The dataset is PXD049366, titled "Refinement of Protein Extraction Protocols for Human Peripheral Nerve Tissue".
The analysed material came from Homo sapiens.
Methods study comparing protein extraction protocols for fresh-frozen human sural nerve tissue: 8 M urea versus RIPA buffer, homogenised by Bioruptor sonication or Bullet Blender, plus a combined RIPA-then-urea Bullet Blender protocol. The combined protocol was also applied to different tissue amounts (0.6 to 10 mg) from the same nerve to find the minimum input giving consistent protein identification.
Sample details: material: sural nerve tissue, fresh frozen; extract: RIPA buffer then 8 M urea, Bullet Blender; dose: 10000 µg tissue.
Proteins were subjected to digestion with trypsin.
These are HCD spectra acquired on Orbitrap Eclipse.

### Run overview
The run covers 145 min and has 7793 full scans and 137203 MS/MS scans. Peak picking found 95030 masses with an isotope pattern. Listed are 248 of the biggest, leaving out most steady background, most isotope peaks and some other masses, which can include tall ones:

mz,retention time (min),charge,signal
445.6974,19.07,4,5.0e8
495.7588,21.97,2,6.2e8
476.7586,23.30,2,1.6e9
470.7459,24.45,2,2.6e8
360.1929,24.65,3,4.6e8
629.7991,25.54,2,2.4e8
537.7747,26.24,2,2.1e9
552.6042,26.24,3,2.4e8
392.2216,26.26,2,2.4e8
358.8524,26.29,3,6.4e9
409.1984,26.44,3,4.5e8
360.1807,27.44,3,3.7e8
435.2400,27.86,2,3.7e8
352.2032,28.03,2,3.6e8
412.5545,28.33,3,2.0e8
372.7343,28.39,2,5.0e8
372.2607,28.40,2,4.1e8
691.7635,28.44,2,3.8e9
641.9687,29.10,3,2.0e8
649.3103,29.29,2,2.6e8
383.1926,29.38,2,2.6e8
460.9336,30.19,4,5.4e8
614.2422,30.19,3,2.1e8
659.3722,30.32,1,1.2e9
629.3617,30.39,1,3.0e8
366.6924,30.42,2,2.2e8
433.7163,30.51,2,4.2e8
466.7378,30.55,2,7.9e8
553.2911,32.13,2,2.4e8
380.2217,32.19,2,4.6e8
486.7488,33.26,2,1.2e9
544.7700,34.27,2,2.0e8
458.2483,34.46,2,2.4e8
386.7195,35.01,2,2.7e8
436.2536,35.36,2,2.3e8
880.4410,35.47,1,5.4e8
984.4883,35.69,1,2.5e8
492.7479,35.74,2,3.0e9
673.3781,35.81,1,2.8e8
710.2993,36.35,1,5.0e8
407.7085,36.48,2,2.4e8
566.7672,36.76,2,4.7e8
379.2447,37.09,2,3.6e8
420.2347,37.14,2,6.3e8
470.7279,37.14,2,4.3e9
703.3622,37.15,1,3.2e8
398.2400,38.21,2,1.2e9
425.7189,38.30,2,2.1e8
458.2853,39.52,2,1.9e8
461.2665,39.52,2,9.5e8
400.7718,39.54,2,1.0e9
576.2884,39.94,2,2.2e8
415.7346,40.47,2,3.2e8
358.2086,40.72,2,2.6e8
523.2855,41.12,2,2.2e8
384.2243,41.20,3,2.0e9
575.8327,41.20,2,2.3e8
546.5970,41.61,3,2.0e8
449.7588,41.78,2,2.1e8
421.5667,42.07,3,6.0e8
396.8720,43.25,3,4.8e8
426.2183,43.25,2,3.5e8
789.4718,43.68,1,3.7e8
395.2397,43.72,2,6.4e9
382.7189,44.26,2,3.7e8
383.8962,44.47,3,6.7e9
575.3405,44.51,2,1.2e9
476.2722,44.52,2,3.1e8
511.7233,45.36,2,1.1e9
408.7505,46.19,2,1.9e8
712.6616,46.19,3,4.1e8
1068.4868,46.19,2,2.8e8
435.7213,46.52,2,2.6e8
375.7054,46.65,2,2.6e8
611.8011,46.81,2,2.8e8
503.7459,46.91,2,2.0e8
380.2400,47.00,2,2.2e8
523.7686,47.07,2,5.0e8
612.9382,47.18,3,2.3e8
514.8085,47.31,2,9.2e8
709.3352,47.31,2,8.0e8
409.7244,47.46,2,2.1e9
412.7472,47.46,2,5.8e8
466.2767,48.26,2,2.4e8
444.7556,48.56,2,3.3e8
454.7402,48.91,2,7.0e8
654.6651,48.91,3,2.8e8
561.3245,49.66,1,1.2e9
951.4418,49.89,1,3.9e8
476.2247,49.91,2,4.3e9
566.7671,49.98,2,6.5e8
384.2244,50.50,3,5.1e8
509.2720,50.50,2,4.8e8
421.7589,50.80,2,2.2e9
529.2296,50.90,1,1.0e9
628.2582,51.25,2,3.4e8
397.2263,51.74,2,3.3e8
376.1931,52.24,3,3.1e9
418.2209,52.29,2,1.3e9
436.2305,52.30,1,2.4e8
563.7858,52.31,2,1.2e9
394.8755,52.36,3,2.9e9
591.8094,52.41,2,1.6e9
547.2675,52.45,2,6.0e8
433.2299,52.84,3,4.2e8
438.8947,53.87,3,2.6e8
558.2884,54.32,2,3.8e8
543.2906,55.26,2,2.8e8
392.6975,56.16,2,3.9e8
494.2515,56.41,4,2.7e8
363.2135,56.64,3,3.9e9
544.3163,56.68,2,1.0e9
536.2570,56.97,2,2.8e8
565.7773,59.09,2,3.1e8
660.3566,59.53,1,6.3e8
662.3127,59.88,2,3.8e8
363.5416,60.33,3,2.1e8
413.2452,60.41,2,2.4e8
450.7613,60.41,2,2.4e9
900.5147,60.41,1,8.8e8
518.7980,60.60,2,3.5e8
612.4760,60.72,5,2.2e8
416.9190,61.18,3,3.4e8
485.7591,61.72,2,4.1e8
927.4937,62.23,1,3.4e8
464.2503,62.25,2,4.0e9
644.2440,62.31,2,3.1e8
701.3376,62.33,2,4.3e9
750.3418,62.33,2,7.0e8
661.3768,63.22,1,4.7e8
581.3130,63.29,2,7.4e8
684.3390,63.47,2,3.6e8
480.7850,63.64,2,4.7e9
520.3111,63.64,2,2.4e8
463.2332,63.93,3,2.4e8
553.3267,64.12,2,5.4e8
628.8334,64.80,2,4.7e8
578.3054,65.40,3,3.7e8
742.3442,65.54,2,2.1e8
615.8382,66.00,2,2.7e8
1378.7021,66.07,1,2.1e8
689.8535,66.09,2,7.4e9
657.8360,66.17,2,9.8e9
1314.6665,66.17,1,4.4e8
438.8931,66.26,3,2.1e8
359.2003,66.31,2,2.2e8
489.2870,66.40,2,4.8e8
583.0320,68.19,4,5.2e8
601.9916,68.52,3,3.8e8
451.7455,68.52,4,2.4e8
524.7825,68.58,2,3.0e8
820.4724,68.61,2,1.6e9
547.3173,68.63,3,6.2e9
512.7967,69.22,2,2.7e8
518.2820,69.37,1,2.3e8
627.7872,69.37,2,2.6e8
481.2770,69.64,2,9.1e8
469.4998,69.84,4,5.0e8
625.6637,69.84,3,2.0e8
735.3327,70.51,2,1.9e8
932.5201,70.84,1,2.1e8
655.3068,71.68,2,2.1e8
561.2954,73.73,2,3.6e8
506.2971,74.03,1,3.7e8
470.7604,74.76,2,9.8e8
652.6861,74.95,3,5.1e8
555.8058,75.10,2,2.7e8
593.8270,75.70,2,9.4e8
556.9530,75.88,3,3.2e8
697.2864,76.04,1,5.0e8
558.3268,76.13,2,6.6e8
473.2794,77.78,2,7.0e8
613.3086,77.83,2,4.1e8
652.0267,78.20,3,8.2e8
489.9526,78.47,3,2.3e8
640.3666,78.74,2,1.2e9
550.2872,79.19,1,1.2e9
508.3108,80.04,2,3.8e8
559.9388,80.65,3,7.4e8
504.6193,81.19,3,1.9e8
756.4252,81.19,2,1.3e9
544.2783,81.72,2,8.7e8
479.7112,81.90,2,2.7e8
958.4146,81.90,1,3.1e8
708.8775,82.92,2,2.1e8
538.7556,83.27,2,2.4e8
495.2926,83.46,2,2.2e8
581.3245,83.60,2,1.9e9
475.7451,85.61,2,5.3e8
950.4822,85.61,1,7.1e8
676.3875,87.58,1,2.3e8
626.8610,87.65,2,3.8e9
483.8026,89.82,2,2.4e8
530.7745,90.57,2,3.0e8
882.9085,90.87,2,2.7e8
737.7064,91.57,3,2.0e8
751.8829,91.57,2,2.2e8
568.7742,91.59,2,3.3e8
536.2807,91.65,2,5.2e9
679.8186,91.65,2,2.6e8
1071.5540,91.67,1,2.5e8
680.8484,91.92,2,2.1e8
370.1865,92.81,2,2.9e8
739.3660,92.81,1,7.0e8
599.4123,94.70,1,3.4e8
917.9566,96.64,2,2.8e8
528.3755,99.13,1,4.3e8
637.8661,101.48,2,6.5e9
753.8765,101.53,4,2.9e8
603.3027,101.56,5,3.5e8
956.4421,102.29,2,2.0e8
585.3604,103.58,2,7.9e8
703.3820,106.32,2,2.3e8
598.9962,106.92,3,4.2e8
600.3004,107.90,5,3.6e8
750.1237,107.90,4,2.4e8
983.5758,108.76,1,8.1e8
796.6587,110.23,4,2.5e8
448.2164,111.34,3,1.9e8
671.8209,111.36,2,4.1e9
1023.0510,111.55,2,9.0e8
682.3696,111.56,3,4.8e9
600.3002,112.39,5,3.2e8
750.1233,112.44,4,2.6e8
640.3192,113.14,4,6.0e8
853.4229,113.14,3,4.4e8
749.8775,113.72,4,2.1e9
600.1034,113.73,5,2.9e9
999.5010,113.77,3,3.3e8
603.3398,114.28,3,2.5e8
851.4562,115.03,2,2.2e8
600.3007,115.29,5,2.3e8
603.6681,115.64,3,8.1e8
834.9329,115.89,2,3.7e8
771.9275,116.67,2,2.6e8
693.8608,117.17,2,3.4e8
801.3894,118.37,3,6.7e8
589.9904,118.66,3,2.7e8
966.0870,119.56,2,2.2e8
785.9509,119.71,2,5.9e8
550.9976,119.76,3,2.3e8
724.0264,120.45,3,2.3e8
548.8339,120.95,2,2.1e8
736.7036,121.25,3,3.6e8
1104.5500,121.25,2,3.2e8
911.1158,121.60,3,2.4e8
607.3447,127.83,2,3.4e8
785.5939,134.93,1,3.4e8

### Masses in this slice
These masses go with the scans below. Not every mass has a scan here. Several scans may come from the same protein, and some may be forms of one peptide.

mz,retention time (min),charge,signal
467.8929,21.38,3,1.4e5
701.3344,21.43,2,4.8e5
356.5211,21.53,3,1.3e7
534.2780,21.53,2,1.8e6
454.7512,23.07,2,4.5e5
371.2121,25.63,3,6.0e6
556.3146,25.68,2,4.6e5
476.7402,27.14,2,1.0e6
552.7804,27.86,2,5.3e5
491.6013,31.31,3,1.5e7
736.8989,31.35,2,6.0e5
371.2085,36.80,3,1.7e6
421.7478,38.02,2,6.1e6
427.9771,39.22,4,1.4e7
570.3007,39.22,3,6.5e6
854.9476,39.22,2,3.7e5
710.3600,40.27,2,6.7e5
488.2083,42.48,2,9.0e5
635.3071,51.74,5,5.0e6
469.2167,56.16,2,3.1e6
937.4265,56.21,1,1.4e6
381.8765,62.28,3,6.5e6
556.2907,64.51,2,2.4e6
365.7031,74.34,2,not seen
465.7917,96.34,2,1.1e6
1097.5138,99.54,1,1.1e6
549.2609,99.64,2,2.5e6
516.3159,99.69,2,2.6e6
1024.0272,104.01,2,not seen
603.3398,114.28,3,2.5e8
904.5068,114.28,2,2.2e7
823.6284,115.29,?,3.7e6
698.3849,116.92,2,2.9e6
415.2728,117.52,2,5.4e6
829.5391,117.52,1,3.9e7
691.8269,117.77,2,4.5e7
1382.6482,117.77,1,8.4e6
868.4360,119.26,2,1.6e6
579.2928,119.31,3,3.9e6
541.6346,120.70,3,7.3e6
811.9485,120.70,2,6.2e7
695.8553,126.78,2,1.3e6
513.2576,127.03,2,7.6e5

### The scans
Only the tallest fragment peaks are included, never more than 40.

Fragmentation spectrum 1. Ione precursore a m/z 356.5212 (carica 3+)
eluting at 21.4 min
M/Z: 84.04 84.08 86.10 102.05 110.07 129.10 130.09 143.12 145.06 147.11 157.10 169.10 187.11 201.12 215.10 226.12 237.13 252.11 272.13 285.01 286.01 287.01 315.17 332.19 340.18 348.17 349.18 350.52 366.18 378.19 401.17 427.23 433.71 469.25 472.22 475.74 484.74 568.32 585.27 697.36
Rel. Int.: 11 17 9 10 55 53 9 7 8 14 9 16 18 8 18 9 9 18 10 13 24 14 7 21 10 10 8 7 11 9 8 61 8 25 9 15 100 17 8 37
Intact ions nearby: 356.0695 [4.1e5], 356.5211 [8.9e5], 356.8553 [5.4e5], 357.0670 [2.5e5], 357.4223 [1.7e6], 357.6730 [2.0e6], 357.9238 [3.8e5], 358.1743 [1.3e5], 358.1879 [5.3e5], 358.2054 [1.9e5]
Ions assigned:
147.11  y1 +K
332.19  y3 +NA
469.25  y4 +H
568.32  y5 +V
697.36  y6 +E
349.18  y6(2+)
427.23  y8(2+) +GV
484.74  y9(2+) +D
215.10  b2 +VD
272.13  b3 +G
129.10  y1-18
130.09  y1-17
201.12  y2-17
315.17  y3-17
340.18  y6-18(2+)
475.74  y9-18(2+)
187.11  a2
350.52  prec-18(3+)
157.10  int(GV)
237.13  int(VH)
252.11  int(HN)
348.17  int(EVH-18)
366.18  int(EVH)
84.04  immonium E-18
84.08  immonium K-17
102.05  immonium E
110.07  immonium H
Putative peptide: VDGVEVHNAK
Conf.: secure
Close rivals: n/a
Source protein: Immunoglobulin gamma-1 heavy chain (P0DOX5) (or a close relative)

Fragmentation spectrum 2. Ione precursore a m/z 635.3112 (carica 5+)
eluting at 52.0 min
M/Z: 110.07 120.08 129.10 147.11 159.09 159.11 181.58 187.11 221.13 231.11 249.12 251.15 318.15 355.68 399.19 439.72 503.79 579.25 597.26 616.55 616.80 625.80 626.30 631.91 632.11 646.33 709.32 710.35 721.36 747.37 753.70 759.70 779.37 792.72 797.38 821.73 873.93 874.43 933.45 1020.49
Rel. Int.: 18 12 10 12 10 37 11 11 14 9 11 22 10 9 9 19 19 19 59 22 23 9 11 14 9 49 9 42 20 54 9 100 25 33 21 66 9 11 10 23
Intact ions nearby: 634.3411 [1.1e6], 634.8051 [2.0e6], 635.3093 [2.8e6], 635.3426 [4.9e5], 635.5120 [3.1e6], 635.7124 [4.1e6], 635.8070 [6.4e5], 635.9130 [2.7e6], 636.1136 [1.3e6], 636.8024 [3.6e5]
Ions assigned:
147.11  y1 +K
873.93  y16(2+)
721.36  y20(3+)
759.70  y21(3+) +D
792.72  y22(3+) +V
821.73  y23(3+) +S
1020.49  y29(3+)
251.15  b2 +LH
597.26  b6
710.35  b7 +I
355.68  b7(2+)
797.38  b8 +S
399.19  b8(2+)
129.10  y1-18
579.25  b6-18
779.37  b8-18
439.72  b9-18(2+)
631.91  prec-17(5+)
159.11  int(SV-28)
187.11  int(SV)
110.07  immonium H
632.11  prec-17(5+) iso1
874.43  y16(2+) iso1
Putative peptide: LHSDSGISVDSQSLHDQQPHTQTASGQALK
Conf.: probable
Close rivals: n/a
Source protein: Tumor necrosis factor receptor superfamily member 16 (NGFR, P08138)

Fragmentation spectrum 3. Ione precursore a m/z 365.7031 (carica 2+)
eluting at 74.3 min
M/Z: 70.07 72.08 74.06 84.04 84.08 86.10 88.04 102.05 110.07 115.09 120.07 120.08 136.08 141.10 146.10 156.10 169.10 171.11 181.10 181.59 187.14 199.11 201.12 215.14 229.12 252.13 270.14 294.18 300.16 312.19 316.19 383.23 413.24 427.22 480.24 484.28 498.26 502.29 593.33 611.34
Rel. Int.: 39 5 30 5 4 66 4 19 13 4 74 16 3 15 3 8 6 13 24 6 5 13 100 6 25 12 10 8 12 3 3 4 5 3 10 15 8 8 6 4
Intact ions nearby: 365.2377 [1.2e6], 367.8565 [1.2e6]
Ions assigned:
120.07  y1 +T
502.29  y5
229.12  b2 +DI
300.16  b3 +A
498.26  b5 +PT
611.34  b6 +L
102.05  y1-18
215.14  y2-18
316.19  y3-18
413.24  y4-18
484.28  y5-18
480.24  b5-18
593.33  b6-18
88.04  a1
201.12  a2
141.10  int(AP-28)
169.10  int(AP)
171.11  int(PT-28)
181.10  int(PT-18)
199.11  int(PT)
252.13  int(APT-18)
270.14  int(APT)
294.18  int(PTL-18)
312.19  int(PTL)
383.23  int(IAPT)
70.07  immonium P
74.06  immonium T
86.10  immonium L/I
Putative peptide: DIAPTLT
Conf.: probable
Close rivals: n/a
Source protein: Haptoglobin (HP, P00738) (or a close relative)

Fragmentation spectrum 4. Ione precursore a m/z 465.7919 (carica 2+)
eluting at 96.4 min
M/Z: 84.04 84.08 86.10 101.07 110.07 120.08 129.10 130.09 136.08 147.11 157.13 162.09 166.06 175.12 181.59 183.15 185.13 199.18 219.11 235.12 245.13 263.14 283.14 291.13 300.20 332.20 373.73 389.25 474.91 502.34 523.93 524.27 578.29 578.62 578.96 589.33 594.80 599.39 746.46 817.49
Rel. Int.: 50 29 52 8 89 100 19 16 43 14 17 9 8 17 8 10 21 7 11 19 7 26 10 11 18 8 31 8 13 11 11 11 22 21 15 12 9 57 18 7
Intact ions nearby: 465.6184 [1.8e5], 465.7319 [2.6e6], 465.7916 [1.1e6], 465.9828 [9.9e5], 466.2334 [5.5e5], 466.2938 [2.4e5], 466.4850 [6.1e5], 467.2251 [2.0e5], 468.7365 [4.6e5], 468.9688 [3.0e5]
Ions assigned:
175.12  y1 +R
389.25  y3 +TI
502.34  y4 +L
599.39  y5 +P
300.20  y5(2+)
746.46  y6 +F
373.73  y6(2+)
817.49  y7 +A
185.13  b2 +LA
332.20  b3 +F
157.13  a2
219.11  int(AF)
245.13  int(FP)
86.10  immonium L/I
120.08  immonium F
Putative peptide: LAFPLTIR
Conf.: secure
Close rivals: n/a
Source protein: Endothelial protein C receptor (PROCR, Q9UNN8)

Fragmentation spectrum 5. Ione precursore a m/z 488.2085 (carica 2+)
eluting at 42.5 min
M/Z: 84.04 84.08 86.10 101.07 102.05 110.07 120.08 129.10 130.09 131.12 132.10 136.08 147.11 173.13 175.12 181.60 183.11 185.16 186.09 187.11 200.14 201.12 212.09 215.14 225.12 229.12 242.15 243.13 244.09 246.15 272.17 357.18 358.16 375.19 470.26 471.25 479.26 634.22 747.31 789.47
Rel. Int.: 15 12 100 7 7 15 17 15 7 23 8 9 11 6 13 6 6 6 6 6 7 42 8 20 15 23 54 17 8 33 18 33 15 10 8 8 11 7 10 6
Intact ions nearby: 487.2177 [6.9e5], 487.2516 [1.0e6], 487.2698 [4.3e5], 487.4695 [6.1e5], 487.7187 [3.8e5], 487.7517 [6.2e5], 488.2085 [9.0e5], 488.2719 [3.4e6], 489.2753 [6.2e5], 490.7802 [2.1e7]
Ions assigned: -
Putative peptide: unknown

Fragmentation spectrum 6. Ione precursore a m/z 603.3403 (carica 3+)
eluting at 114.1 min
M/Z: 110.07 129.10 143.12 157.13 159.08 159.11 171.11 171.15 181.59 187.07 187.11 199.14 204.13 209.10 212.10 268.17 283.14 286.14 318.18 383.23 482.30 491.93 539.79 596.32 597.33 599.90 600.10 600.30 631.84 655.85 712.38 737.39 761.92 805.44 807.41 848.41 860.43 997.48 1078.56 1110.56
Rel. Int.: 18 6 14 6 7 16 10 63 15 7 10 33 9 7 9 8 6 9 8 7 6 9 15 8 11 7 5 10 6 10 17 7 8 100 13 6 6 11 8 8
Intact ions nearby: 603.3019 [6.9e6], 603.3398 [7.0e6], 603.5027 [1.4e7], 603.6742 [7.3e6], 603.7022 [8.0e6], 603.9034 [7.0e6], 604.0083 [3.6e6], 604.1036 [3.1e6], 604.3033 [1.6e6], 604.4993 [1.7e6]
Ions assigned:
204.13  y2 +GK
318.18  y3 +N
860.43  y7
997.48  y8 +H
1110.56  y9 +L
655.85  y11(2+) +TV
712.38  y12(2+) +L
761.92  y13(2+) +V
805.44  y14(2+) +S
199.14  b2 +VV
129.10  y1-18
187.11  y2-17
596.32  y10-18(2+)
268.17  b3-18
171.15  a2
597.33  prec-18(3+)
110.07  immonium H
Putative peptide: VVSVLTVLHQDWLNGK
Conf.: secure
Close rivals: n/a
Source protein: Immunoglobulin gamma-1 heavy chain (P0DOX5) (or a close relative)

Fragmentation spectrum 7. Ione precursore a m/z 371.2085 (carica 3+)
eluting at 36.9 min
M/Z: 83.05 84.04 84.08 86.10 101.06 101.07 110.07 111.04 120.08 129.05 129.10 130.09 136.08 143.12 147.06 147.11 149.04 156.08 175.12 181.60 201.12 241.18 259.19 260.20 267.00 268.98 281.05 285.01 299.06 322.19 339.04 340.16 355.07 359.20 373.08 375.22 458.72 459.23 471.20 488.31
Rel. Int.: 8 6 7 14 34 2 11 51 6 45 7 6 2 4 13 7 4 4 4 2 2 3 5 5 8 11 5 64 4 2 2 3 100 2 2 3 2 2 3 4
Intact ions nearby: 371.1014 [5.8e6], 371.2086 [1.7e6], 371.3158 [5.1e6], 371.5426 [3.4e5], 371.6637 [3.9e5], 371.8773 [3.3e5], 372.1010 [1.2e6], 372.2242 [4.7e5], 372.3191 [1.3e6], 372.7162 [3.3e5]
Ions assigned:
147.11  y1 +K
260.20  y2 +L
375.22  y3 +D
488.31  y4 +I
129.10  y1-18
130.09  y1-17
143.12  a2
84.04  immonium Q-17
84.08  immonium K-17
86.10  immonium L/I
101.07  immonium Q
110.07  immonium H
Putative peptide: GIHQSTIDLK
Conf.: probable
Close rivals: n/a
Source protein: E3 ubiquitin/ISG15 ligase TRIM25 (TRIM25, Q14258)

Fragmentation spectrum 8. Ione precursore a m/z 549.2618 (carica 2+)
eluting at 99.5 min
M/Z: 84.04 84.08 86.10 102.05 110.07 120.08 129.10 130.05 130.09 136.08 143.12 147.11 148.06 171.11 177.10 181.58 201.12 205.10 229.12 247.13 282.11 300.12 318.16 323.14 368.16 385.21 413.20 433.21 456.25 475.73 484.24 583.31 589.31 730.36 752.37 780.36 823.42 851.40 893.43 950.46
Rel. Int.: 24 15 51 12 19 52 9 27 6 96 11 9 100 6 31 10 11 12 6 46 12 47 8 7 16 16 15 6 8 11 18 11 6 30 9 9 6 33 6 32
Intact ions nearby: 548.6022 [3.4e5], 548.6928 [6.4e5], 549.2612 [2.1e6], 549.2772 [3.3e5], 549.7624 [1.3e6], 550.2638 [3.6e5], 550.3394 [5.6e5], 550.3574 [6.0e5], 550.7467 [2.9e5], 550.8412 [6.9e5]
Ions assigned:
148.06  y1 +E
247.13  y2 +V
318.16  y3 +A
730.36  y7
893.43  y8 +Y
205.10  b2 +GF
368.16  b3 +Y
780.36  b7
851.40  b8 +A
950.46  b9 +V
130.05  y1-18
229.12  y2-18
177.10  a2
143.12  int(AV-28)
171.11  int(AV)
282.11  int(PSD-18)
300.12  int(PSD)
413.20  int(PSDI)
484.24  int(PSDIA)
583.31  int(PSDIAV)
84.04  immonium E-18
86.10  immonium L/I
102.05  immonium E
120.08  immonium F
136.08  immonium Y
Putative peptide: GFYPSDIAVE
Conf.: secure
Close rivals: n/a
Source protein: Immunoglobulin gamma-1 heavy chain (P0DOX5) (or a close relative)

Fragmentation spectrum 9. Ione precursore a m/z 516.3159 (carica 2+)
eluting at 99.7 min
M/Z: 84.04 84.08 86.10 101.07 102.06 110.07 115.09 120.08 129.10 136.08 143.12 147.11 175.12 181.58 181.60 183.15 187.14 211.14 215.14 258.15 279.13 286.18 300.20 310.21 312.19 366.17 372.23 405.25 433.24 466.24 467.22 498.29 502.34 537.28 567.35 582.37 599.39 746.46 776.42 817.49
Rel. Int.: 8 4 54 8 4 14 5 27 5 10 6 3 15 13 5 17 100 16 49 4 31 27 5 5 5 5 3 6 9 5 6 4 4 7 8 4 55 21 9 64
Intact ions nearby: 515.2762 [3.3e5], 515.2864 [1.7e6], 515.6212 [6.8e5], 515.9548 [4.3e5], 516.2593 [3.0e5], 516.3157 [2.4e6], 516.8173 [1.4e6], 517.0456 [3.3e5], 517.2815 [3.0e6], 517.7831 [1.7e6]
Relative to scan 4, this peptide measures about 101.05 Da heavier. Shared peaks include scan 4's y1, y4, y5, y5(2+), y6 and y7. Shifted by that mass: that scan's b2 to 286.18 (b3 here), b3 to 433.24 (b4 here).
Ions assigned:
175.12  y1 +R
502.34  y4 +LTI
599.39  y5 +P
300.20  y5(2+)
746.46  y6 +F
817.49  y7 +A
215.14  b2 +TL
286.18  b3 +A
433.24  b4 +F
372.23  y3-17
582.37  y5-17
187.14  a2
405.25  a4
183.15  int(PL-28)
211.14  int(PL)
312.19  int(PLT)
86.10  immonium L/I
120.08  immonium F
Putative peptide: TLAFPLTIR
Conf.: secure
Close rivals: n/a
Source protein: Endothelial protein C receptor (PROCR, Q9UNN8)

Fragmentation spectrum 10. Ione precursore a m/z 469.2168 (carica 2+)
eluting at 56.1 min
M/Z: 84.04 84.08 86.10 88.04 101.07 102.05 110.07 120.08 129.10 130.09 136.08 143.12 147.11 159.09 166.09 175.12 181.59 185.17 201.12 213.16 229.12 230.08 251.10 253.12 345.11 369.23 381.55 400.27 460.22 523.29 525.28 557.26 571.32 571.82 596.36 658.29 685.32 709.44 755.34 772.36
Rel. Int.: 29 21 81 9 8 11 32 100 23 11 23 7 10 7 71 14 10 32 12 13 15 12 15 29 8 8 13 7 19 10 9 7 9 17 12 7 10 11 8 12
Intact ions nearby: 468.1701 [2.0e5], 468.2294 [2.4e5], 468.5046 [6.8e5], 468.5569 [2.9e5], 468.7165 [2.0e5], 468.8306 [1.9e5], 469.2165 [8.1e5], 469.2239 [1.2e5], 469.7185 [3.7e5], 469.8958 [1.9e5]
Ions assigned:
166.09  y1 +F
253.12  y2 +S
213.16  b2 +IV
557.26  b5 +NDD
685.32  b6 +Q
772.36  b7 +S
755.34  b7-17
185.17  a2
460.22  prec-18(2+)
230.08  int(ND)
345.11  int(NDD)
84.04  immonium Q-17
86.10  immonium L/I
88.04  immonium D
101.07  immonium Q
120.08  immonium F
Putative peptide: IVNDDQSF
Conf.: probable
Close rivals: n/a
Source protein: Dihydropyrimidinase-related protein 2 (DPYSL2, Q16555) (or a close relative)

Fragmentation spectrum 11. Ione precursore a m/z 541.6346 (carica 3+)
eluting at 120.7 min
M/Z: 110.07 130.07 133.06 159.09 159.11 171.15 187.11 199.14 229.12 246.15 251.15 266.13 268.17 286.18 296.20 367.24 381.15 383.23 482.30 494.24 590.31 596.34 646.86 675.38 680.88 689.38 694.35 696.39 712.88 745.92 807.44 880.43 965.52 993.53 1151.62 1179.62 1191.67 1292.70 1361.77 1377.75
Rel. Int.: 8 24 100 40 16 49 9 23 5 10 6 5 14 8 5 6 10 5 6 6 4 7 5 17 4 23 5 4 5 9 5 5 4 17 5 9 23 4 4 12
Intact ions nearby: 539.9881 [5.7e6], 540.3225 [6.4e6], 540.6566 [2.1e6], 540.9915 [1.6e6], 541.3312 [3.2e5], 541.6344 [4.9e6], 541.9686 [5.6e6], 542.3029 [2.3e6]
Against scan 6, this peptide measures about 185.12 Da lighter. The peaks in common include that scan's b2. Moved by the same mass, divided by the ion's charge: scan 6's y3 to 133.06 (y1 here), y14(2+) to 712.88 (y12(2+) here).
Ions assigned:
133.06  y1 +N
246.15  y2 +L
712.88  y12(2+)
199.14  b2 +VV
286.18  b3 +S
1191.67  b11
596.34  b11(2+)
1377.75  b12 +W
689.38  b12(2+)
745.92  b13(2+) +L
229.12  y2-17
268.17  b3-18
367.24  b4-18
171.15  a2
159.11  int(VS-28)
187.11  int(VS)
251.15  int(LH)
266.13  int(HQ)
381.15  int(HQD)
494.24  int(LHQD)
110.07  immonium H
159.09  immonium W
Putative peptide: VVSVLTVLHQDWLN
Conf.: probable
Close rivals: n/a
Source protein: Immunoglobulin gamma-1 heavy chain (P0DOX5) (or a close relative)

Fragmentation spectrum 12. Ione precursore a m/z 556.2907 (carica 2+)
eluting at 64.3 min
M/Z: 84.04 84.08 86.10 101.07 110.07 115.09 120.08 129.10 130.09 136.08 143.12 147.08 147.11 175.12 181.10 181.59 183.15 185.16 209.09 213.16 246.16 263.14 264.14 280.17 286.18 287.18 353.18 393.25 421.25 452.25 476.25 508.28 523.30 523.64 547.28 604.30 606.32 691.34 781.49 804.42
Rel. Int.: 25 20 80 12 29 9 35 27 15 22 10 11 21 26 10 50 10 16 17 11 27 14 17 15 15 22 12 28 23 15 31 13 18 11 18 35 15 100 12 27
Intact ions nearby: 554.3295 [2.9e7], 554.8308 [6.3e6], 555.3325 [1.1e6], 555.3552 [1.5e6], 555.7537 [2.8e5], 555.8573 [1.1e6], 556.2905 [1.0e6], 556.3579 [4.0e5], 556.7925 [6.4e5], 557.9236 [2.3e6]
Ions assigned:
175.12  y1 +R
246.16  y2 +A
476.25  y4 +TE
604.30  y5 +Q
691.34  y6 +S
804.42  y7 +L
452.25  y8(2+) +V
209.09  b2 +[Gln->pyro-Glu]-QP
421.25  b4 +VL
508.28  b5 +S
84.04  a1
181.10  a2
280.17  a3
393.25  a4
547.28  prec-18(2+)
185.16  int(VL-28)
213.16  int(VL)
86.10  immonium L/I
101.07  immonium Q
Putative peptide: [Gln->pyro-Glu]-QPVLSQTEAR
Conf.: secure
Close rivals: n/a
Source protein: Proteasome subunit beta type-4 (PSMB4, P28070)

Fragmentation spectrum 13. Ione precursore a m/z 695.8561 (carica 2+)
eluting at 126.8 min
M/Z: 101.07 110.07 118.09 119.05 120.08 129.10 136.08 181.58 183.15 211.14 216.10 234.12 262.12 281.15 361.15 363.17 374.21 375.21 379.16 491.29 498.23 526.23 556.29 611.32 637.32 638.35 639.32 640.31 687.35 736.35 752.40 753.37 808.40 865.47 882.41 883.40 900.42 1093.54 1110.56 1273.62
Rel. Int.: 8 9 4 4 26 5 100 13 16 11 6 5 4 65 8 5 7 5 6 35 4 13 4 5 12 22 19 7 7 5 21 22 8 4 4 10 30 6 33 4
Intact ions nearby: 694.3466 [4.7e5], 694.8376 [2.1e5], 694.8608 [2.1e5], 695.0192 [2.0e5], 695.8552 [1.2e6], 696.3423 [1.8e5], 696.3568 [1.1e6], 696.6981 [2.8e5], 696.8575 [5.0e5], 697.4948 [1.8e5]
Ions assigned:
118.09  y1 +V
281.15  y2 +Y
491.29  y4 +PI
638.35  y5 +F
752.40  y6 +N
379.16  b3 +YSQ
526.23  b4 +F
900.42  b7 +INF
1110.56  b9 +PI
1273.62  b10 +Y
361.15  b3-18
882.41  b7-18
883.40  b7-17
1093.54  b9-17
498.23  a4
687.35  prec-17(2+)
183.15  int(PI-28)
211.14  int(PI)
216.10  int(SQ)
234.12  int(NF-28)
262.12  int(NF)
363.17  int(SQF)
374.21  int(PIY)
375.21  int(FIN)
101.07  immonium Q
120.08  immonium F
136.08  immonium Y
Putative peptide: YSQFINFPIYV
Conf.: secure
Close rivals: n/a
Source protein: Endoplasmin (HSP90B1, P14625)

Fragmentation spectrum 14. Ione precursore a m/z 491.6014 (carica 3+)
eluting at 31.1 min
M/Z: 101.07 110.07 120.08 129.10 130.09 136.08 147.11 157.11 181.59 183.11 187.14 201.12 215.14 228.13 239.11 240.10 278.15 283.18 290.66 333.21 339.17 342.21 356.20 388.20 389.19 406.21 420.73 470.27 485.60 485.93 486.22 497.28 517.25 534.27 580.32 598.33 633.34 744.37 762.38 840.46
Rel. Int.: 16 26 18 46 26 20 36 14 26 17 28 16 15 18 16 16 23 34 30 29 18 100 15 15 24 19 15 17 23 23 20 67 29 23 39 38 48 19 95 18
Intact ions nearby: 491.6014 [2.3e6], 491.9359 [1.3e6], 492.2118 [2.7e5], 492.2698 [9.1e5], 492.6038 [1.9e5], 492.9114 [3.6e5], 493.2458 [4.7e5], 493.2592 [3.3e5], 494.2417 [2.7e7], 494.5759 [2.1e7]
Ions assigned:
147.11  y1 +K
278.15  y2 +M
406.21  y3 +Q
534.27  y4 +Q
633.34  y5 +V
762.38  y6 +E
497.28  b4
598.33  b5 +T
840.46  b7 +IE
420.73  b7(2+)
470.27  b8(2+) +V
129.10  y1-18
130.09  y1-17
388.20  y3-18
389.19  y3-17
517.25  y4-17
744.37  y6-18
580.32  b5-18
290.66  b5-18(2+)
485.60  prec-18(3+)
485.93  prec-17(3+)
187.14  int(TI-28)
215.14  int(TI)
228.13  int(VQ)
101.07  immonium Q
Putative peptide: RKPDTIEVQQMK
Conf.: secure
Close rivals: n/a
Source protein: Moesin (MSN, P26038) (or a close relative)

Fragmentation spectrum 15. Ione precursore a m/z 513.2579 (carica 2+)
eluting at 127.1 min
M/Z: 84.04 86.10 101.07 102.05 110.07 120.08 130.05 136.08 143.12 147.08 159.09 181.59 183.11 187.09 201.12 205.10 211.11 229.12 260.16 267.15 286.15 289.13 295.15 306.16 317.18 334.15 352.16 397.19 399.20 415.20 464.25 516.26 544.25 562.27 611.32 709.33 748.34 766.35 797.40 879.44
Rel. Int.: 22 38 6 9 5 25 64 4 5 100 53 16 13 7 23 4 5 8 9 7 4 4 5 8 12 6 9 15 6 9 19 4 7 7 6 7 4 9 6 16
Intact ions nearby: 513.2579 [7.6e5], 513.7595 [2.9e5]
Ions assigned:
147.08  y1 +Q
260.16  y2 +L
317.18  y3 +G
464.25  y4 +F
611.32  y5 +F
797.40  y6 +W
229.12  b2 +EV
415.20  b3 +W
562.27  b4 +F
709.33  b5 +F
766.35  b6 +G
879.44  b7 +L
130.05  y1-17
211.11  b2-18
397.19  b3-18
544.25  b4-18
748.34  b6-18
102.05  a1
201.12  a2
205.10  int(FG)
267.15  int(FF-28)
286.15  int(VW)
295.15  int(FF)
306.16  int(WF-28)
334.15  int(WF)
352.16  int(FFG)
84.04  immonium E-18
86.10  immonium L/I
101.07  immonium Q
120.08  immonium F
159.09  immonium W
Putative peptide: EVWFFGLQ
Conf.: secure
Close rivals: n/a
Source protein: Moesin (MSN, P26038) (or a close relative)

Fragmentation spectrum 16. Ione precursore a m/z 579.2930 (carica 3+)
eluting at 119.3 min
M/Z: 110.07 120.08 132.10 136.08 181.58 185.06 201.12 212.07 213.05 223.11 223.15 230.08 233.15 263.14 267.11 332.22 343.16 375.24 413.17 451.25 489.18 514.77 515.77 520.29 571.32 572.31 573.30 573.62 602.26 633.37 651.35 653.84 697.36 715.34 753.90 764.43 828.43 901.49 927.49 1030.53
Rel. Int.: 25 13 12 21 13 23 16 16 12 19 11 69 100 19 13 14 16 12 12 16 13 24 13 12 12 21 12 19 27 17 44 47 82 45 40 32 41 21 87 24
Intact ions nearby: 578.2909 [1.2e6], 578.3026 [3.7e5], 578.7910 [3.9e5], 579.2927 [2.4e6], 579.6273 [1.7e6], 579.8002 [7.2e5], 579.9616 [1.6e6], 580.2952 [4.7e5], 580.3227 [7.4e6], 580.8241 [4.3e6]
Ions assigned:
375.24  y3 +ISR
651.35  y5 +FE
764.43  y6 +I
901.49  y7 +H
451.25  y7(2+)
1030.53  y8 +E
515.77  y8(2+)
572.31  y9(2+) +I
653.84  y10(2+) +Y
697.36  y11(2+) +S
753.90  y12(2+) +L
230.08  b2 +DN
343.16  b3 +L
212.07  b2-18
213.05  b2-17
413.17  b4-17
573.62  prec-17(3+)
201.12  int(LS)
267.11  int(EH)
110.07  immonium H
120.08  immonium F
136.08  immonium Y
Putative peptide: DNLSYIEHIFEISR
Conf.: secure
Close rivals: n/a
Source protein: Astrocytic phosphoprotein PEA-15 (PEA15, Q15121)

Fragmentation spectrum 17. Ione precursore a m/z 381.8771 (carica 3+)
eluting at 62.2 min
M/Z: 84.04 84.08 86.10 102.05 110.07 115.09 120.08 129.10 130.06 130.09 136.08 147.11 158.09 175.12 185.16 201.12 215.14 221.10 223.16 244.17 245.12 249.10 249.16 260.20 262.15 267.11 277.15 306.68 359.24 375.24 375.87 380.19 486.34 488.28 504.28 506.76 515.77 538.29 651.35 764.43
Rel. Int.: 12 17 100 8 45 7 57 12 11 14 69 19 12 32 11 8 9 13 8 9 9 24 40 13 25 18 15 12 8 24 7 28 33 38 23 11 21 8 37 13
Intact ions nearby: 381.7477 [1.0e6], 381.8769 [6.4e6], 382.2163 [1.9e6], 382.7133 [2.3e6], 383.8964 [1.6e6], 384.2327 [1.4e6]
Against scan 16, the neutral mass is about 592.25 Da lighter. Recurring here: scan 16's y3, y5, y6 and y8(2+).
Ions assigned:
175.12  y1 +R
262.15  y2 +S
375.24  y3 +I
504.28  y4 +E
651.35  y5 +F
764.43  y6 +I
515.77  y8(2+) +EH
380.19  b3 +IEH
158.09  y1-17
245.12  y2-17
506.76  y8-18(2+)
215.14  a2
375.87  prec-18(3+)
201.12  int(IS)
249.10  int(EH-18)
267.11  int(EH)
84.04  immonium E-18
86.10  immonium L/I
102.05  immonium E
110.07  immonium H
120.08  immonium F
Putative peptide: IEHIFEISR
Conf.: secure
Close rivals: n/a
Source protein: Astrocytic phosphoprotein PEA-15 (PEA15, Q15121)

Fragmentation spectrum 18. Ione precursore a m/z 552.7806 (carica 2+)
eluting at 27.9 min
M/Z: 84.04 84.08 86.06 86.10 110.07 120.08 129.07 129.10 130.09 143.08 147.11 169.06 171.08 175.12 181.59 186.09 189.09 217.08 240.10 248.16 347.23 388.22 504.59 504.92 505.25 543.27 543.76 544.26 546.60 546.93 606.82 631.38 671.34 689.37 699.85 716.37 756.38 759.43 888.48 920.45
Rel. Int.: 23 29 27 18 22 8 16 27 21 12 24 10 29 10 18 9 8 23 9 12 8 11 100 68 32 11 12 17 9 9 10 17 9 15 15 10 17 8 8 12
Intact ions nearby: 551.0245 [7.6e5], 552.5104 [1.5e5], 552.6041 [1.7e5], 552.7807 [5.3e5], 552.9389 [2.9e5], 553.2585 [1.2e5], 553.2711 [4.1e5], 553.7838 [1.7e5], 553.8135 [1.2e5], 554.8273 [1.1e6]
Ions assigned:
147.11  y1 +K
248.16  y2 +T
347.23  y3 +V
631.38  y6 +GNI
759.43  y7 +Q
888.48  y8 +E
217.08  b2 +TD
129.10  y1-18
130.09  y1-17
189.09  a2
544.26  prec-17(2+)
84.04  immonium E-18
84.08  immonium K-17
86.10  immonium L/I
Putative peptide: TDEQGNIVTK
Conf.: secure
Close rivals: n/a
Source protein: Ankyrin-1 (ANK1, P16157)

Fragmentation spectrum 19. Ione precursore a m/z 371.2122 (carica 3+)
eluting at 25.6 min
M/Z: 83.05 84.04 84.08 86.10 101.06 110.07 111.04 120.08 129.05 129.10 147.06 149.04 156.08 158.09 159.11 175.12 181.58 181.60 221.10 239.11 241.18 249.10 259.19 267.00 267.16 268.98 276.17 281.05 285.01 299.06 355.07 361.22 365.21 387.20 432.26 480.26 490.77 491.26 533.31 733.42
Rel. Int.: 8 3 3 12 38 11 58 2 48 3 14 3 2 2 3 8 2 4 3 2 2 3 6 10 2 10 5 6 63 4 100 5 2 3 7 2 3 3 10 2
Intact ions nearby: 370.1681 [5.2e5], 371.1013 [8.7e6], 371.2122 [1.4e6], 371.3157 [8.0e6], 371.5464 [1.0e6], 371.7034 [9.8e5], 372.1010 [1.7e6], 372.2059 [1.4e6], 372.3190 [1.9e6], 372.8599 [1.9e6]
Ions assigned:
175.12  y1 +R
361.22  y3 +SV
432.26  y4 +A
533.31  y5 +T
267.16  y5(2+)
733.42  y7 +TV
480.26  b4
158.09  y1-17
490.77  y9-18(2+)
491.26  y9-17(2+)
365.21  prec-18(3+)
84.04  immonium Q-17
86.10  immonium L/I
110.07  immonium H
Putative peptide: IQHTVTASVR
Conf.: probable
Close rivals: n/a
Source protein: von Willebrand factor (VWF, P04275)

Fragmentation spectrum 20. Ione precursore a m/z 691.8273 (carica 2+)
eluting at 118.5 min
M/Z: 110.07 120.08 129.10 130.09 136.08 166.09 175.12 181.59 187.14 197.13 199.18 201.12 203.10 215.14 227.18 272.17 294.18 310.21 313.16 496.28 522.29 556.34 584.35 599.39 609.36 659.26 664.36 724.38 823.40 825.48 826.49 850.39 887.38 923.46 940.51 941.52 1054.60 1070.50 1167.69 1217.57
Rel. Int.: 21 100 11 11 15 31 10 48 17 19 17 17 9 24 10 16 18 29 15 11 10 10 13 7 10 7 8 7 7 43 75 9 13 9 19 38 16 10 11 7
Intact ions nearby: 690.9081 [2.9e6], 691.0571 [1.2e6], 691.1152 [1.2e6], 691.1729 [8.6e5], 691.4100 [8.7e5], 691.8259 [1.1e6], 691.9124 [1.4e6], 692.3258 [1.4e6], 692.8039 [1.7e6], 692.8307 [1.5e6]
Ions assigned:
166.09  y1 +F
313.16  y2 +F
659.26  y6
887.38  y8 +LD
203.10  b2 +TT
496.28  b5 +PPV
609.36  b6 +L
724.38  b7 +D
1070.50  b11
1217.57  b12 +F
294.18  int(PPV)
310.21  int(PVL)
522.29  int(PPVLD)
120.08  immonium F
Putative peptide: TTPPVLDSDGSFF
Conf.: secure
Close rivals: n/a
Source protein: Immunoglobulin gamma-1 heavy chain (P0DOX5) (or a close relative)

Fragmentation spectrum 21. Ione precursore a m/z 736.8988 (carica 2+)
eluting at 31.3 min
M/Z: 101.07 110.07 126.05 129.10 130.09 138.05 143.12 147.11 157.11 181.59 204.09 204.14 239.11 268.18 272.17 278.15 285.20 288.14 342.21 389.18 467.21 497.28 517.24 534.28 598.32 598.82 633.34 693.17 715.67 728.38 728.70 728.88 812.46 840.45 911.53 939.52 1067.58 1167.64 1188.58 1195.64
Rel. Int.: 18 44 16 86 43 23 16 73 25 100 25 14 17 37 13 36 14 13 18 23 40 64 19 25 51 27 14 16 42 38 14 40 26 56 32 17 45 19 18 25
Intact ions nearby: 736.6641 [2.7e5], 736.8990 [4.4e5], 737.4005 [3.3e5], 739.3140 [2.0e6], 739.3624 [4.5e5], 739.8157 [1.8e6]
The same neutral mass as scan 14, in a different charge state and at about the same time. Shared peaks include scan 14's b4, b5, b7, y1, y2 and y5.
Ions assigned:
147.11  y1 +K
278.15  y2 +M
633.34  y5 +VQQ
1188.58  y10
285.20  b2 +RK
497.28  b4 +PD
598.32  b5 +T
840.45  b7 +IE
939.52  b8 +V
1067.58  b9 +Q
1195.64  b10 +Q
129.10  y1-18
130.09  y1-17
389.18  y3-17
517.24  y4-17
268.18  b2-17
812.46  a7
911.53  a8
1167.64  a10
728.38  prec-17(2+)
101.07  immonium Q
728.88  prec-17(2+) iso1
Putative peptide: RKPDTIEVQQMK
Conf.: secure
Close rivals: n/a
Source protein: Moesin (MSN, P26038) (or a close relative)

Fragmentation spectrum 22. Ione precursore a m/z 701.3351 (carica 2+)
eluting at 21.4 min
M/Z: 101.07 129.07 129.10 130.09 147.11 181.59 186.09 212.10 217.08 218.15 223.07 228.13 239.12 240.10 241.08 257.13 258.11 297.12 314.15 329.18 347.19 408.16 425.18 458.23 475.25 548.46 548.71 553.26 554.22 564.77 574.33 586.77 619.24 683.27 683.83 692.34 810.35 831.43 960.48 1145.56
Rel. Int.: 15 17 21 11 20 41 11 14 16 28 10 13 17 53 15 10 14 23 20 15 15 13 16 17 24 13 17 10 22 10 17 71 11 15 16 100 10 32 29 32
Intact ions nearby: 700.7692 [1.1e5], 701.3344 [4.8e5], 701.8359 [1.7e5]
Ions assigned:
147.11  y1 +K
218.15  y2 +A
347.19  y3 +E
475.25  y4 +Q
574.33  y5 +V
831.43  y7 +EQ
960.48  y8 +E
1145.56  y10 +GQ
257.13  b2 +QQ
314.15  b3 +G
129.10  y1-18
130.09  y1-17
329.18  y3-18
458.23  y4-17
564.77  y10-17(2+)
239.12  b2-18
240.10  b2-17
297.12  b3-17
425.18  b4-17
554.22  b5-17
683.27  b6-17
810.35  b7-18
101.07  a1
692.34  prec-18(2+)
186.09  int(QG)
228.13  int(QV)
258.11  int(QE)
Putative peptide: QQGQEEQVQEAK
Conf.: secure
Close rivals: n/a
Source protein: Ankyrin-1 (ANK1, P16157)

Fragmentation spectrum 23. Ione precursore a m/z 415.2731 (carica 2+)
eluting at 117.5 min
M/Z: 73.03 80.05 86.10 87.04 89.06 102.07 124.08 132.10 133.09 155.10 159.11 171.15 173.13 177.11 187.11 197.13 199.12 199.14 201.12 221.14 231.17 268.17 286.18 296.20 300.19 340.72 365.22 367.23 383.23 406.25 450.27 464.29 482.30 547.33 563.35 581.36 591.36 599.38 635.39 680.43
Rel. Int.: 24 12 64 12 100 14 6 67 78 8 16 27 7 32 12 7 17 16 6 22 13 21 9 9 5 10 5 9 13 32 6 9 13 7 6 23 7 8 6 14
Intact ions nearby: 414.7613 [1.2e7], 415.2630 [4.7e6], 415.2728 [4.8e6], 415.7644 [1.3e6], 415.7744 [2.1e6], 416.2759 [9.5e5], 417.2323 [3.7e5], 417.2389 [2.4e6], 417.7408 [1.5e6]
Ions assigned:
132.10  y1 +L
231.17  y2 +V
199.14  b2 +VV
286.18  b3 +S
599.38  b6 +VLT
268.17  b3-18
367.23  b4-18
581.36  b6-18
680.43  b7-18
171.15  a2
300.19  int(SVL)
86.10  immonium L/I
Putative peptide: VVSVLTVL
Conf.: secure
Close rivals: n/a
Source protein: Immunoglobulin gamma-1 heavy chain (P0DOX5) (or a close relative)

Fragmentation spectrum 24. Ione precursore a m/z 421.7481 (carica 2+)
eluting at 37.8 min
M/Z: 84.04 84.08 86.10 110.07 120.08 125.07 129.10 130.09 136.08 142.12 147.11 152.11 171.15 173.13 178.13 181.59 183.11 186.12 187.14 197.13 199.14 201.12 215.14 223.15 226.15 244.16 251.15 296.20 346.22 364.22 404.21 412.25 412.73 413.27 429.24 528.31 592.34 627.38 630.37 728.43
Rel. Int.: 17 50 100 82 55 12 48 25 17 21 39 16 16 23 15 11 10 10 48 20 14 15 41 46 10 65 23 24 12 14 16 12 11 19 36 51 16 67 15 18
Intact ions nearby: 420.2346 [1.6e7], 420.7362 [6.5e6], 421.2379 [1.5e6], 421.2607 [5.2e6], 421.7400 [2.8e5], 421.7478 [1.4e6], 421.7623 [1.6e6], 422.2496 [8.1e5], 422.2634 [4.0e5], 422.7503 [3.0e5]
Ions assigned:
147.11  y1 +K
592.34  y5
251.15  b2 +HI
129.10  y1-18
130.09  y1-17
346.22  b3-18
223.15  a2
412.25  int(ILAN)
84.08  immonium K-17
86.10  immonium L/I
110.07  immonium H
120.08  immonium F
Putative peptide: HILANFK
Conf.: probable
Close rivals: n/a
Source protein: Translationally-controlled tumor protein (TPT1, P13693) (or a close relative)

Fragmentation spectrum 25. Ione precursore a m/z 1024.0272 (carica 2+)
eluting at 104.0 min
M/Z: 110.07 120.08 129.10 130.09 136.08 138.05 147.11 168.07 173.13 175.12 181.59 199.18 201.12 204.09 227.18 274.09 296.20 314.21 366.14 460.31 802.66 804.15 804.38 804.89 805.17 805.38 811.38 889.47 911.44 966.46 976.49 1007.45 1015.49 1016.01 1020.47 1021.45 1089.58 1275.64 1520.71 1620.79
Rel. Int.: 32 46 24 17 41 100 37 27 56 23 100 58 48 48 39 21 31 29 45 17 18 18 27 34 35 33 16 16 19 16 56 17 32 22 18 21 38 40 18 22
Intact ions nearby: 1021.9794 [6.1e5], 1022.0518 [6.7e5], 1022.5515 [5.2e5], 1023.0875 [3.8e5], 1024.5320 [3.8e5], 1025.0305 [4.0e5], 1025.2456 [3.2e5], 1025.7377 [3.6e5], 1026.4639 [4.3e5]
Ions assigned:
147.11  y1 +K
460.31  y4 +LTV
889.47  y8
976.49  y9 +S
1089.58  y10 +L
1275.64  y12 +N[Deamidated]A
227.18  b2 +LI
314.21  b3 +S
129.10  y1-18
130.09  y1-17
296.20  b3-18
199.18  a2
Putative peptide: LISLTDEN[Deamidated]ALSGNEELTVK
Conf.: probable
Close rivals: n/a
Source protein: Endoplasmin (HSP90B1, P14625)

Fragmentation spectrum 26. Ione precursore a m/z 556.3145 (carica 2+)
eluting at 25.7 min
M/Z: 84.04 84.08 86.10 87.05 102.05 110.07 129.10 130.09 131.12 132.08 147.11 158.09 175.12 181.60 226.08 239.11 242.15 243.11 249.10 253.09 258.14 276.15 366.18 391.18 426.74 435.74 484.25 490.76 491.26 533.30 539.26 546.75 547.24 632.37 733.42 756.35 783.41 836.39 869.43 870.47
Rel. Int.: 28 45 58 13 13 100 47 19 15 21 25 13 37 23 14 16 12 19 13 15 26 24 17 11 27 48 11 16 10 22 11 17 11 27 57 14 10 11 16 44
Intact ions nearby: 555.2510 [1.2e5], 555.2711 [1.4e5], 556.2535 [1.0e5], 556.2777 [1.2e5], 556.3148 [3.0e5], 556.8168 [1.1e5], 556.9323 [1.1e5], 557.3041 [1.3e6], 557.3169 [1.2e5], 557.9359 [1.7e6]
The same neutral mass as scan 19, at another charge and at about the same time. The peaks in common include that scan's y1, y5 and y7.
Ions assigned:
175.12  y1 +R
533.30  y5
632.37  y6 +V
733.42  y7 +T
870.47  y8 +H
435.74  y8(2+)
242.15  b2 +IQ
158.09  y1-17
426.74  y8-18(2+)
490.76  y9-18(2+)
491.26  y9-17(2+)
239.11  int(HT)
258.14  int(ASV)
84.04  immonium Q-17
86.10  immonium L/I
110.07  immonium H
Putative peptide: IQHTVTASVR
Conf.: secure
Close rivals: n/a
Source protein: von Willebrand factor (VWF, P04275)

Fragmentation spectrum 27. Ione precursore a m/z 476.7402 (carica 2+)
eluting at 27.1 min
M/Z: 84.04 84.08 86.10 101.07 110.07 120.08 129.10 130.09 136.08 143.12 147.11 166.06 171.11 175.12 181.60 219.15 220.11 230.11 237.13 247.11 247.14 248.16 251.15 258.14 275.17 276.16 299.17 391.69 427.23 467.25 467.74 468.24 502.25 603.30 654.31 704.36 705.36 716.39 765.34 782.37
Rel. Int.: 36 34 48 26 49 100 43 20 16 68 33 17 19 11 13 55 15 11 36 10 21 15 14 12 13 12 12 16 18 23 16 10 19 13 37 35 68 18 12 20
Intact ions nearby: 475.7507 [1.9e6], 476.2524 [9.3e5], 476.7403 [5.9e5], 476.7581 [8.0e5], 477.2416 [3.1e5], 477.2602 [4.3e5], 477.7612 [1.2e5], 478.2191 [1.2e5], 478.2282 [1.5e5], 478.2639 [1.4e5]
Ions assigned:
147.11  y1 +K
248.16  y2 +T
654.31  y5 +YQD
782.37  y6 +Q
391.69  y6(2+)
171.11  b2 +GL
299.17  b3 +Q
129.10  y1-18
130.09  y1-17
765.34  y6-17
143.12  a2
467.74  prec-18(2+)
84.04  immonium Q-17
84.08  immonium K-17
86.10  immonium L/I
101.07  immonium Q
136.08  immonium Y
Putative peptide: GLQYQDTK
Conf.: probable
Close rivals: n/a
Source protein: Moesin (MSN, P26038)

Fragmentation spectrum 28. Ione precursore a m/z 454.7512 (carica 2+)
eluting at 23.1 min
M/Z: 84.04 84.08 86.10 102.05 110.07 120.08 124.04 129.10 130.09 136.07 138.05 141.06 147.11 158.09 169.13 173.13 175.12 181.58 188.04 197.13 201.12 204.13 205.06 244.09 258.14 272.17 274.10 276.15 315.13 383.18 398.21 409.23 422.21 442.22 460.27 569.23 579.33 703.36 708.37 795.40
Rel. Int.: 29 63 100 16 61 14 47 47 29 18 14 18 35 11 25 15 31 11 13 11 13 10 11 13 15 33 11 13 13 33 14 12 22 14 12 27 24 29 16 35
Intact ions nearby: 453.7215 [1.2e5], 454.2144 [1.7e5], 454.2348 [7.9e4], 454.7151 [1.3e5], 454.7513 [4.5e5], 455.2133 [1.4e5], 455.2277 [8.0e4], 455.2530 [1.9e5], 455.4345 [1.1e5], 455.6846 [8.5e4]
Ions assigned:
175.12  y1 +R
272.17  y2 +P
409.23  y3 +H
579.33  y5 +GL
708.37  y6 +E
795.40  y7 +S
398.21  y7(2+)
201.12  b2 +IS
158.09  y1-17
173.13  a2
274.10  int(SEG)
84.04  immonium E-18
86.10  immonium L/I
102.05  immonium E
110.07  immonium H
Putative peptide: ISEGLHPR
Conf.: secure
Close rivals: n/a
Source protein: T-complex protein 1 subunit zeta (CCT6A, P40227) (or a close relative)

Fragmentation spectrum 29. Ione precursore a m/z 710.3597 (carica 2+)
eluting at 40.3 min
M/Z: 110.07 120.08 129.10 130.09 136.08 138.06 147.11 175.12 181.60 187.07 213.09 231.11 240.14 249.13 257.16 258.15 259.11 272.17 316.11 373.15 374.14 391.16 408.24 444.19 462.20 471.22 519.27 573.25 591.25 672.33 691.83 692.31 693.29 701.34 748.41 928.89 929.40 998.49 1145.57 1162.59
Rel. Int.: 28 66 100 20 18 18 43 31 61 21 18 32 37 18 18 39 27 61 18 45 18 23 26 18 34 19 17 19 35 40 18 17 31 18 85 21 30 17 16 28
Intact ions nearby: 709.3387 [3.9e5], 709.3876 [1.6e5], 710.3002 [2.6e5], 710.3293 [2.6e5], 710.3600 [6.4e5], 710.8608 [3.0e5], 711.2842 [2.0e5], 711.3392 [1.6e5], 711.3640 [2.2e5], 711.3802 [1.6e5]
Ions assigned:
147.11  y1 +K
748.41  y7
1162.59  y11
258.15  b2 +KE
573.25  b5 +EGE
672.33  b6 +V
998.49  b10
1145.57  b11 +F
129.10  y1-18
130.09  y1-17
257.16  y2-18
240.14  b2-18
316.11  int(EEG)
120.08  immonium F
Putative peptide: KEEGEVPASAFQK
Conf.: secure
Close rivals: n/a
Source protein: Caveolae-associated protein 3 (CAVIN3, Q969G5)

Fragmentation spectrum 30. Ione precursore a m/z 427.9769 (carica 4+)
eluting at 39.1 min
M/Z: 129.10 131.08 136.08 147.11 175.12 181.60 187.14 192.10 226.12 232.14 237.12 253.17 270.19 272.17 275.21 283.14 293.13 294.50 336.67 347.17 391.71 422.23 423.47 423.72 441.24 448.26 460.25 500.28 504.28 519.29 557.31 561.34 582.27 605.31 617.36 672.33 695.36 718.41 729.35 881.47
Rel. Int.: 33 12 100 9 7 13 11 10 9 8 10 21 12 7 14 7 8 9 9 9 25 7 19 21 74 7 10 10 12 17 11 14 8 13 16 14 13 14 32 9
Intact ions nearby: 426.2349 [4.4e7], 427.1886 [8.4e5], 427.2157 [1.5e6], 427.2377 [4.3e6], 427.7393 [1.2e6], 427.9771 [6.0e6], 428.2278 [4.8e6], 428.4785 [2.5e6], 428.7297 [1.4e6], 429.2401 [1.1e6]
Ions assigned:
147.11  y1 +K
275.21  y2 +K
504.28  y4 +ND
617.36  y5 +L
718.41  y6 +T
881.47  y7 +Y
441.24  y7(2+)
294.50  y7(3+)
519.29  y9(2+) +GV
605.31  y11(2+) +GD
270.19  b2 +LR
500.28  b4 +TE
557.31  b5 +G
672.33  b6 +D
336.67  b6(2+)
729.35  b7 +G
129.10  y1-18
253.17  b2-17
423.47  prec-18(4+)
423.72  prec-17(4+)
136.08  immonium Y
Putative peptide: LRTEGDGVYTLNDKK
Conf.: secure
Close rivals: n/a
Source protein: Haptoglobin (HP, P00738) (or a close relative)

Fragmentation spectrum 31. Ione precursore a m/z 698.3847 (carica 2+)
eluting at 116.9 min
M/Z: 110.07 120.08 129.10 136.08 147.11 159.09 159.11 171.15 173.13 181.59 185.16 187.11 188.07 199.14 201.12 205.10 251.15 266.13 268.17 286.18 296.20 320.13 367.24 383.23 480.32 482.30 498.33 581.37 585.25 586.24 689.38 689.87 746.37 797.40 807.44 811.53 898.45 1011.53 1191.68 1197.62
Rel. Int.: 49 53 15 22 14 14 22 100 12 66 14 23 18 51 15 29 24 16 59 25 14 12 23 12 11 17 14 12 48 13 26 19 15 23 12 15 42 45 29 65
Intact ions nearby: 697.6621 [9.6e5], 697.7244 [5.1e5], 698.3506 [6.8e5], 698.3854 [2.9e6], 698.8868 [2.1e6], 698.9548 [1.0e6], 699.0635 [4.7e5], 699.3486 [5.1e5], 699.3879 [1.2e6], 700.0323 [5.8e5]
Against scan 11, the neutral mass is about 227.13 Da lighter. Recurring here: that scan's b2, b3 and b11.
Ions assigned:
205.10  y1 +W
320.13  y2 +D
585.25  y4 +HQ
797.40  y6 +VL
898.45  y7 +T
1011.53  y8 +L
1197.62  y10 +SV
199.14  b2 +VV
286.18  b3 +S
498.33  b5 +VL
811.53  b8 +TVL
1191.68  b11 +HQD
268.17  b3-18
367.24  b4-18
480.32  b5-18
581.37  b6-18
171.15  a2
689.38  prec-18(2+)
689.87  prec-17(2+)
159.11  int(VS-28)
173.13  int(TV-28)
187.11  int(VS)
201.12  int(TV)
251.15  int(LH)
266.13  int(HQ)
110.07  immonium H
159.09  immonium W
Putative peptide: VVSVLTVLHQDW
Conf.: secure
Close rivals: n/a
Source protein: Immunoglobulin gamma-1 heavy chain (P0DOX5) (or a close relative)

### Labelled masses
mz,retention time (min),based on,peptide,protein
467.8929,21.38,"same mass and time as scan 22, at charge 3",QQGQEEQVQEAK,ANK1
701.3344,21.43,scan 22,QQGQEEQVQEAK,ANK1
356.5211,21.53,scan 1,VDGVEVHNAK,Immunoglobulin gamma-1 heavy chain (P0DOX5) (or a close relative)
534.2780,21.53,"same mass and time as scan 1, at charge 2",VDGVEVHNAK,Immunoglobulin gamma-1 heavy chain (P0DOX5) (or a close relative)
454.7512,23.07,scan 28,ISEGLHPR,CCT6A (or a close relative)
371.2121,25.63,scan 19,IQHTVTASVR,VWF
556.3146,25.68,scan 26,IQHTVTASVR,VWF
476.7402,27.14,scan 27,GLQYQDTK,MSN
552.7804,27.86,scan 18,TDEQGNIVTK,ANK1
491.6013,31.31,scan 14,RKPDTIEVQQMK,MSN (or a close relative)
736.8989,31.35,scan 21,RKPDTIEVQQMK,MSN (or a close relative)
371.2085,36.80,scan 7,GIHQSTIDLK,TRIM25
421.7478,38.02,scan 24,HILANFK,TPT1 (or a close relative)
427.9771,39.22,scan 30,LRTEGDGVYTLNDKK,HP (or a close relative)
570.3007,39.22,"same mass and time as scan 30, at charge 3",LRTEGDGVYTLNDKK,HP (or a close relative)
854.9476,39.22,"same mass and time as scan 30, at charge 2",LRTEGDGVYTLNDKK,HP (or a close relative)
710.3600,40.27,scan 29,KEEGEVPASAFQK,CAVIN3
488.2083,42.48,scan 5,unlabelled,-
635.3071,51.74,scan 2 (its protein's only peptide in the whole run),LHSDSGISVDSQSLHDQQPHTQTASGQALK,NGFR (rests on one peptide)
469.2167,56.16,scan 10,IVNDDQSF,DPYSL2 (or a close relative)
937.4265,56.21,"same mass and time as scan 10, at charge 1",IVNDDQSF,DPYSL2 (or a close relative)
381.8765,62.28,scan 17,IEHIFEISR,PEA15
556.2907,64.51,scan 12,[Gln->pyro-Glu]-QPVLSQTEAR,PSMB4
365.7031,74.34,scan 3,DIAPTLT,HP (or a close relative)
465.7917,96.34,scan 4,LAFPLTIR,PROCR
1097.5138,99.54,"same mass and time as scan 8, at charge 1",GFYPSDIAVE,Immunoglobulin gamma-1 heavy chain (P0DOX5) (or a close relative)
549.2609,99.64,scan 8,GFYPSDIAVE,Immunoglobulin gamma-1 heavy chain (P0DOX5) (or a close relative)
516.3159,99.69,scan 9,TLAFPLTIR,PROCR
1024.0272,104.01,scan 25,LISLTDEN[Deamidated]ALSGNEELTVK,HSP90B1
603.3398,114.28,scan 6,VVSVLTVLHQDWLNGK,Immunoglobulin gamma-1 heavy chain (P0DOX5) (or a close relative)
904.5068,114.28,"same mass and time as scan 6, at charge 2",VVSVLTVLHQDWLNGK,Immunoglobulin gamma-1 heavy chain (P0DOX5) (or a close relative)
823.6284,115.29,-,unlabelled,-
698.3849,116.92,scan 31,VVSVLTVLHQDW,Immunoglobulin gamma-1 heavy chain (P0DOX5) (or a close relative)
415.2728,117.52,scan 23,VVSVLTVL,Immunoglobulin gamma-1 heavy chain (P0DOX5) (or a close relative)
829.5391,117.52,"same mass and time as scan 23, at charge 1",VVSVLTVL,Immunoglobulin gamma-1 heavy chain (P0DOX5) (or a close relative)
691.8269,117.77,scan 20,TTPPVLDSDGSFF,Immunoglobulin gamma-1 heavy chain (P0DOX5) (or a close relative)
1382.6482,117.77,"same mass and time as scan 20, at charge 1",TTPPVLDSDGSFF,Immunoglobulin gamma-1 heavy chain (P0DOX5) (or a close relative)
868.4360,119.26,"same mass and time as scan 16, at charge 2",DNLSYIEHIFEISR,PEA15
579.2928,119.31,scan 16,DNLSYIEHIFEISR,PEA15
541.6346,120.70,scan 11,VVSVLTVLHQDWLN,Immunoglobulin gamma-1 heavy chain (P0DOX5) (or a close relative)
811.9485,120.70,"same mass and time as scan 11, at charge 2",VVSVLTVLHQDWLN,Immunoglobulin gamma-1 heavy chain (P0DOX5) (or a close relative)
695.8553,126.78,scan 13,YSQFINFPIYV,HSP90B1
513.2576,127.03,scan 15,EVWFFGLQ,MSN (or a close relative)

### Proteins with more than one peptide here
- Scans 1, 6, 8, 11, 20, 23 and 31: 7 peptides of Immunoglobulin gamma-1 heavy chain (P0DOX5). These scans cover residues 281-290, 304-319, 373-382 and 395-407 of its 449 residues. Each could also come from a close relative.
- Scans 3 and 30: 2 peptides of Haptoglobin (HP, P00738). These scans cover residues 58-72 and 216-222 of its 406 residues. Each could also come from a close relative.
- Scans 4 and 9: 2 peptides of Endothelial protein C receptor (PROCR, Q9UNN8). These scans cover residues 105-113 of its 238 residues.
- Scans 13 and 25: 2 peptides of Endoplasmin (HSP90B1, P14625). These scans cover residues 117-135 and 271-281 of its 803 residues.
- Scans 14, 15, 21 and 27: 3 peptides of Moesin (MSN, P26038). These scans cover residues 41-53 and 295-306 of its 577 residues. 2 of the peptides could also come from a close relative.
- Scans 16 and 17: 2 peptides of Astrocytic phosphoprotein PEA-15 (PEA15, Q15121). These scans cover residues 58-71 of its 130 residues.
- Scans 18 and 22: 2 peptides of Ankyrin-1 (ANK1, P16157). These scans cover residues 1779-1790 and 1816-1825 of its 1881 residues.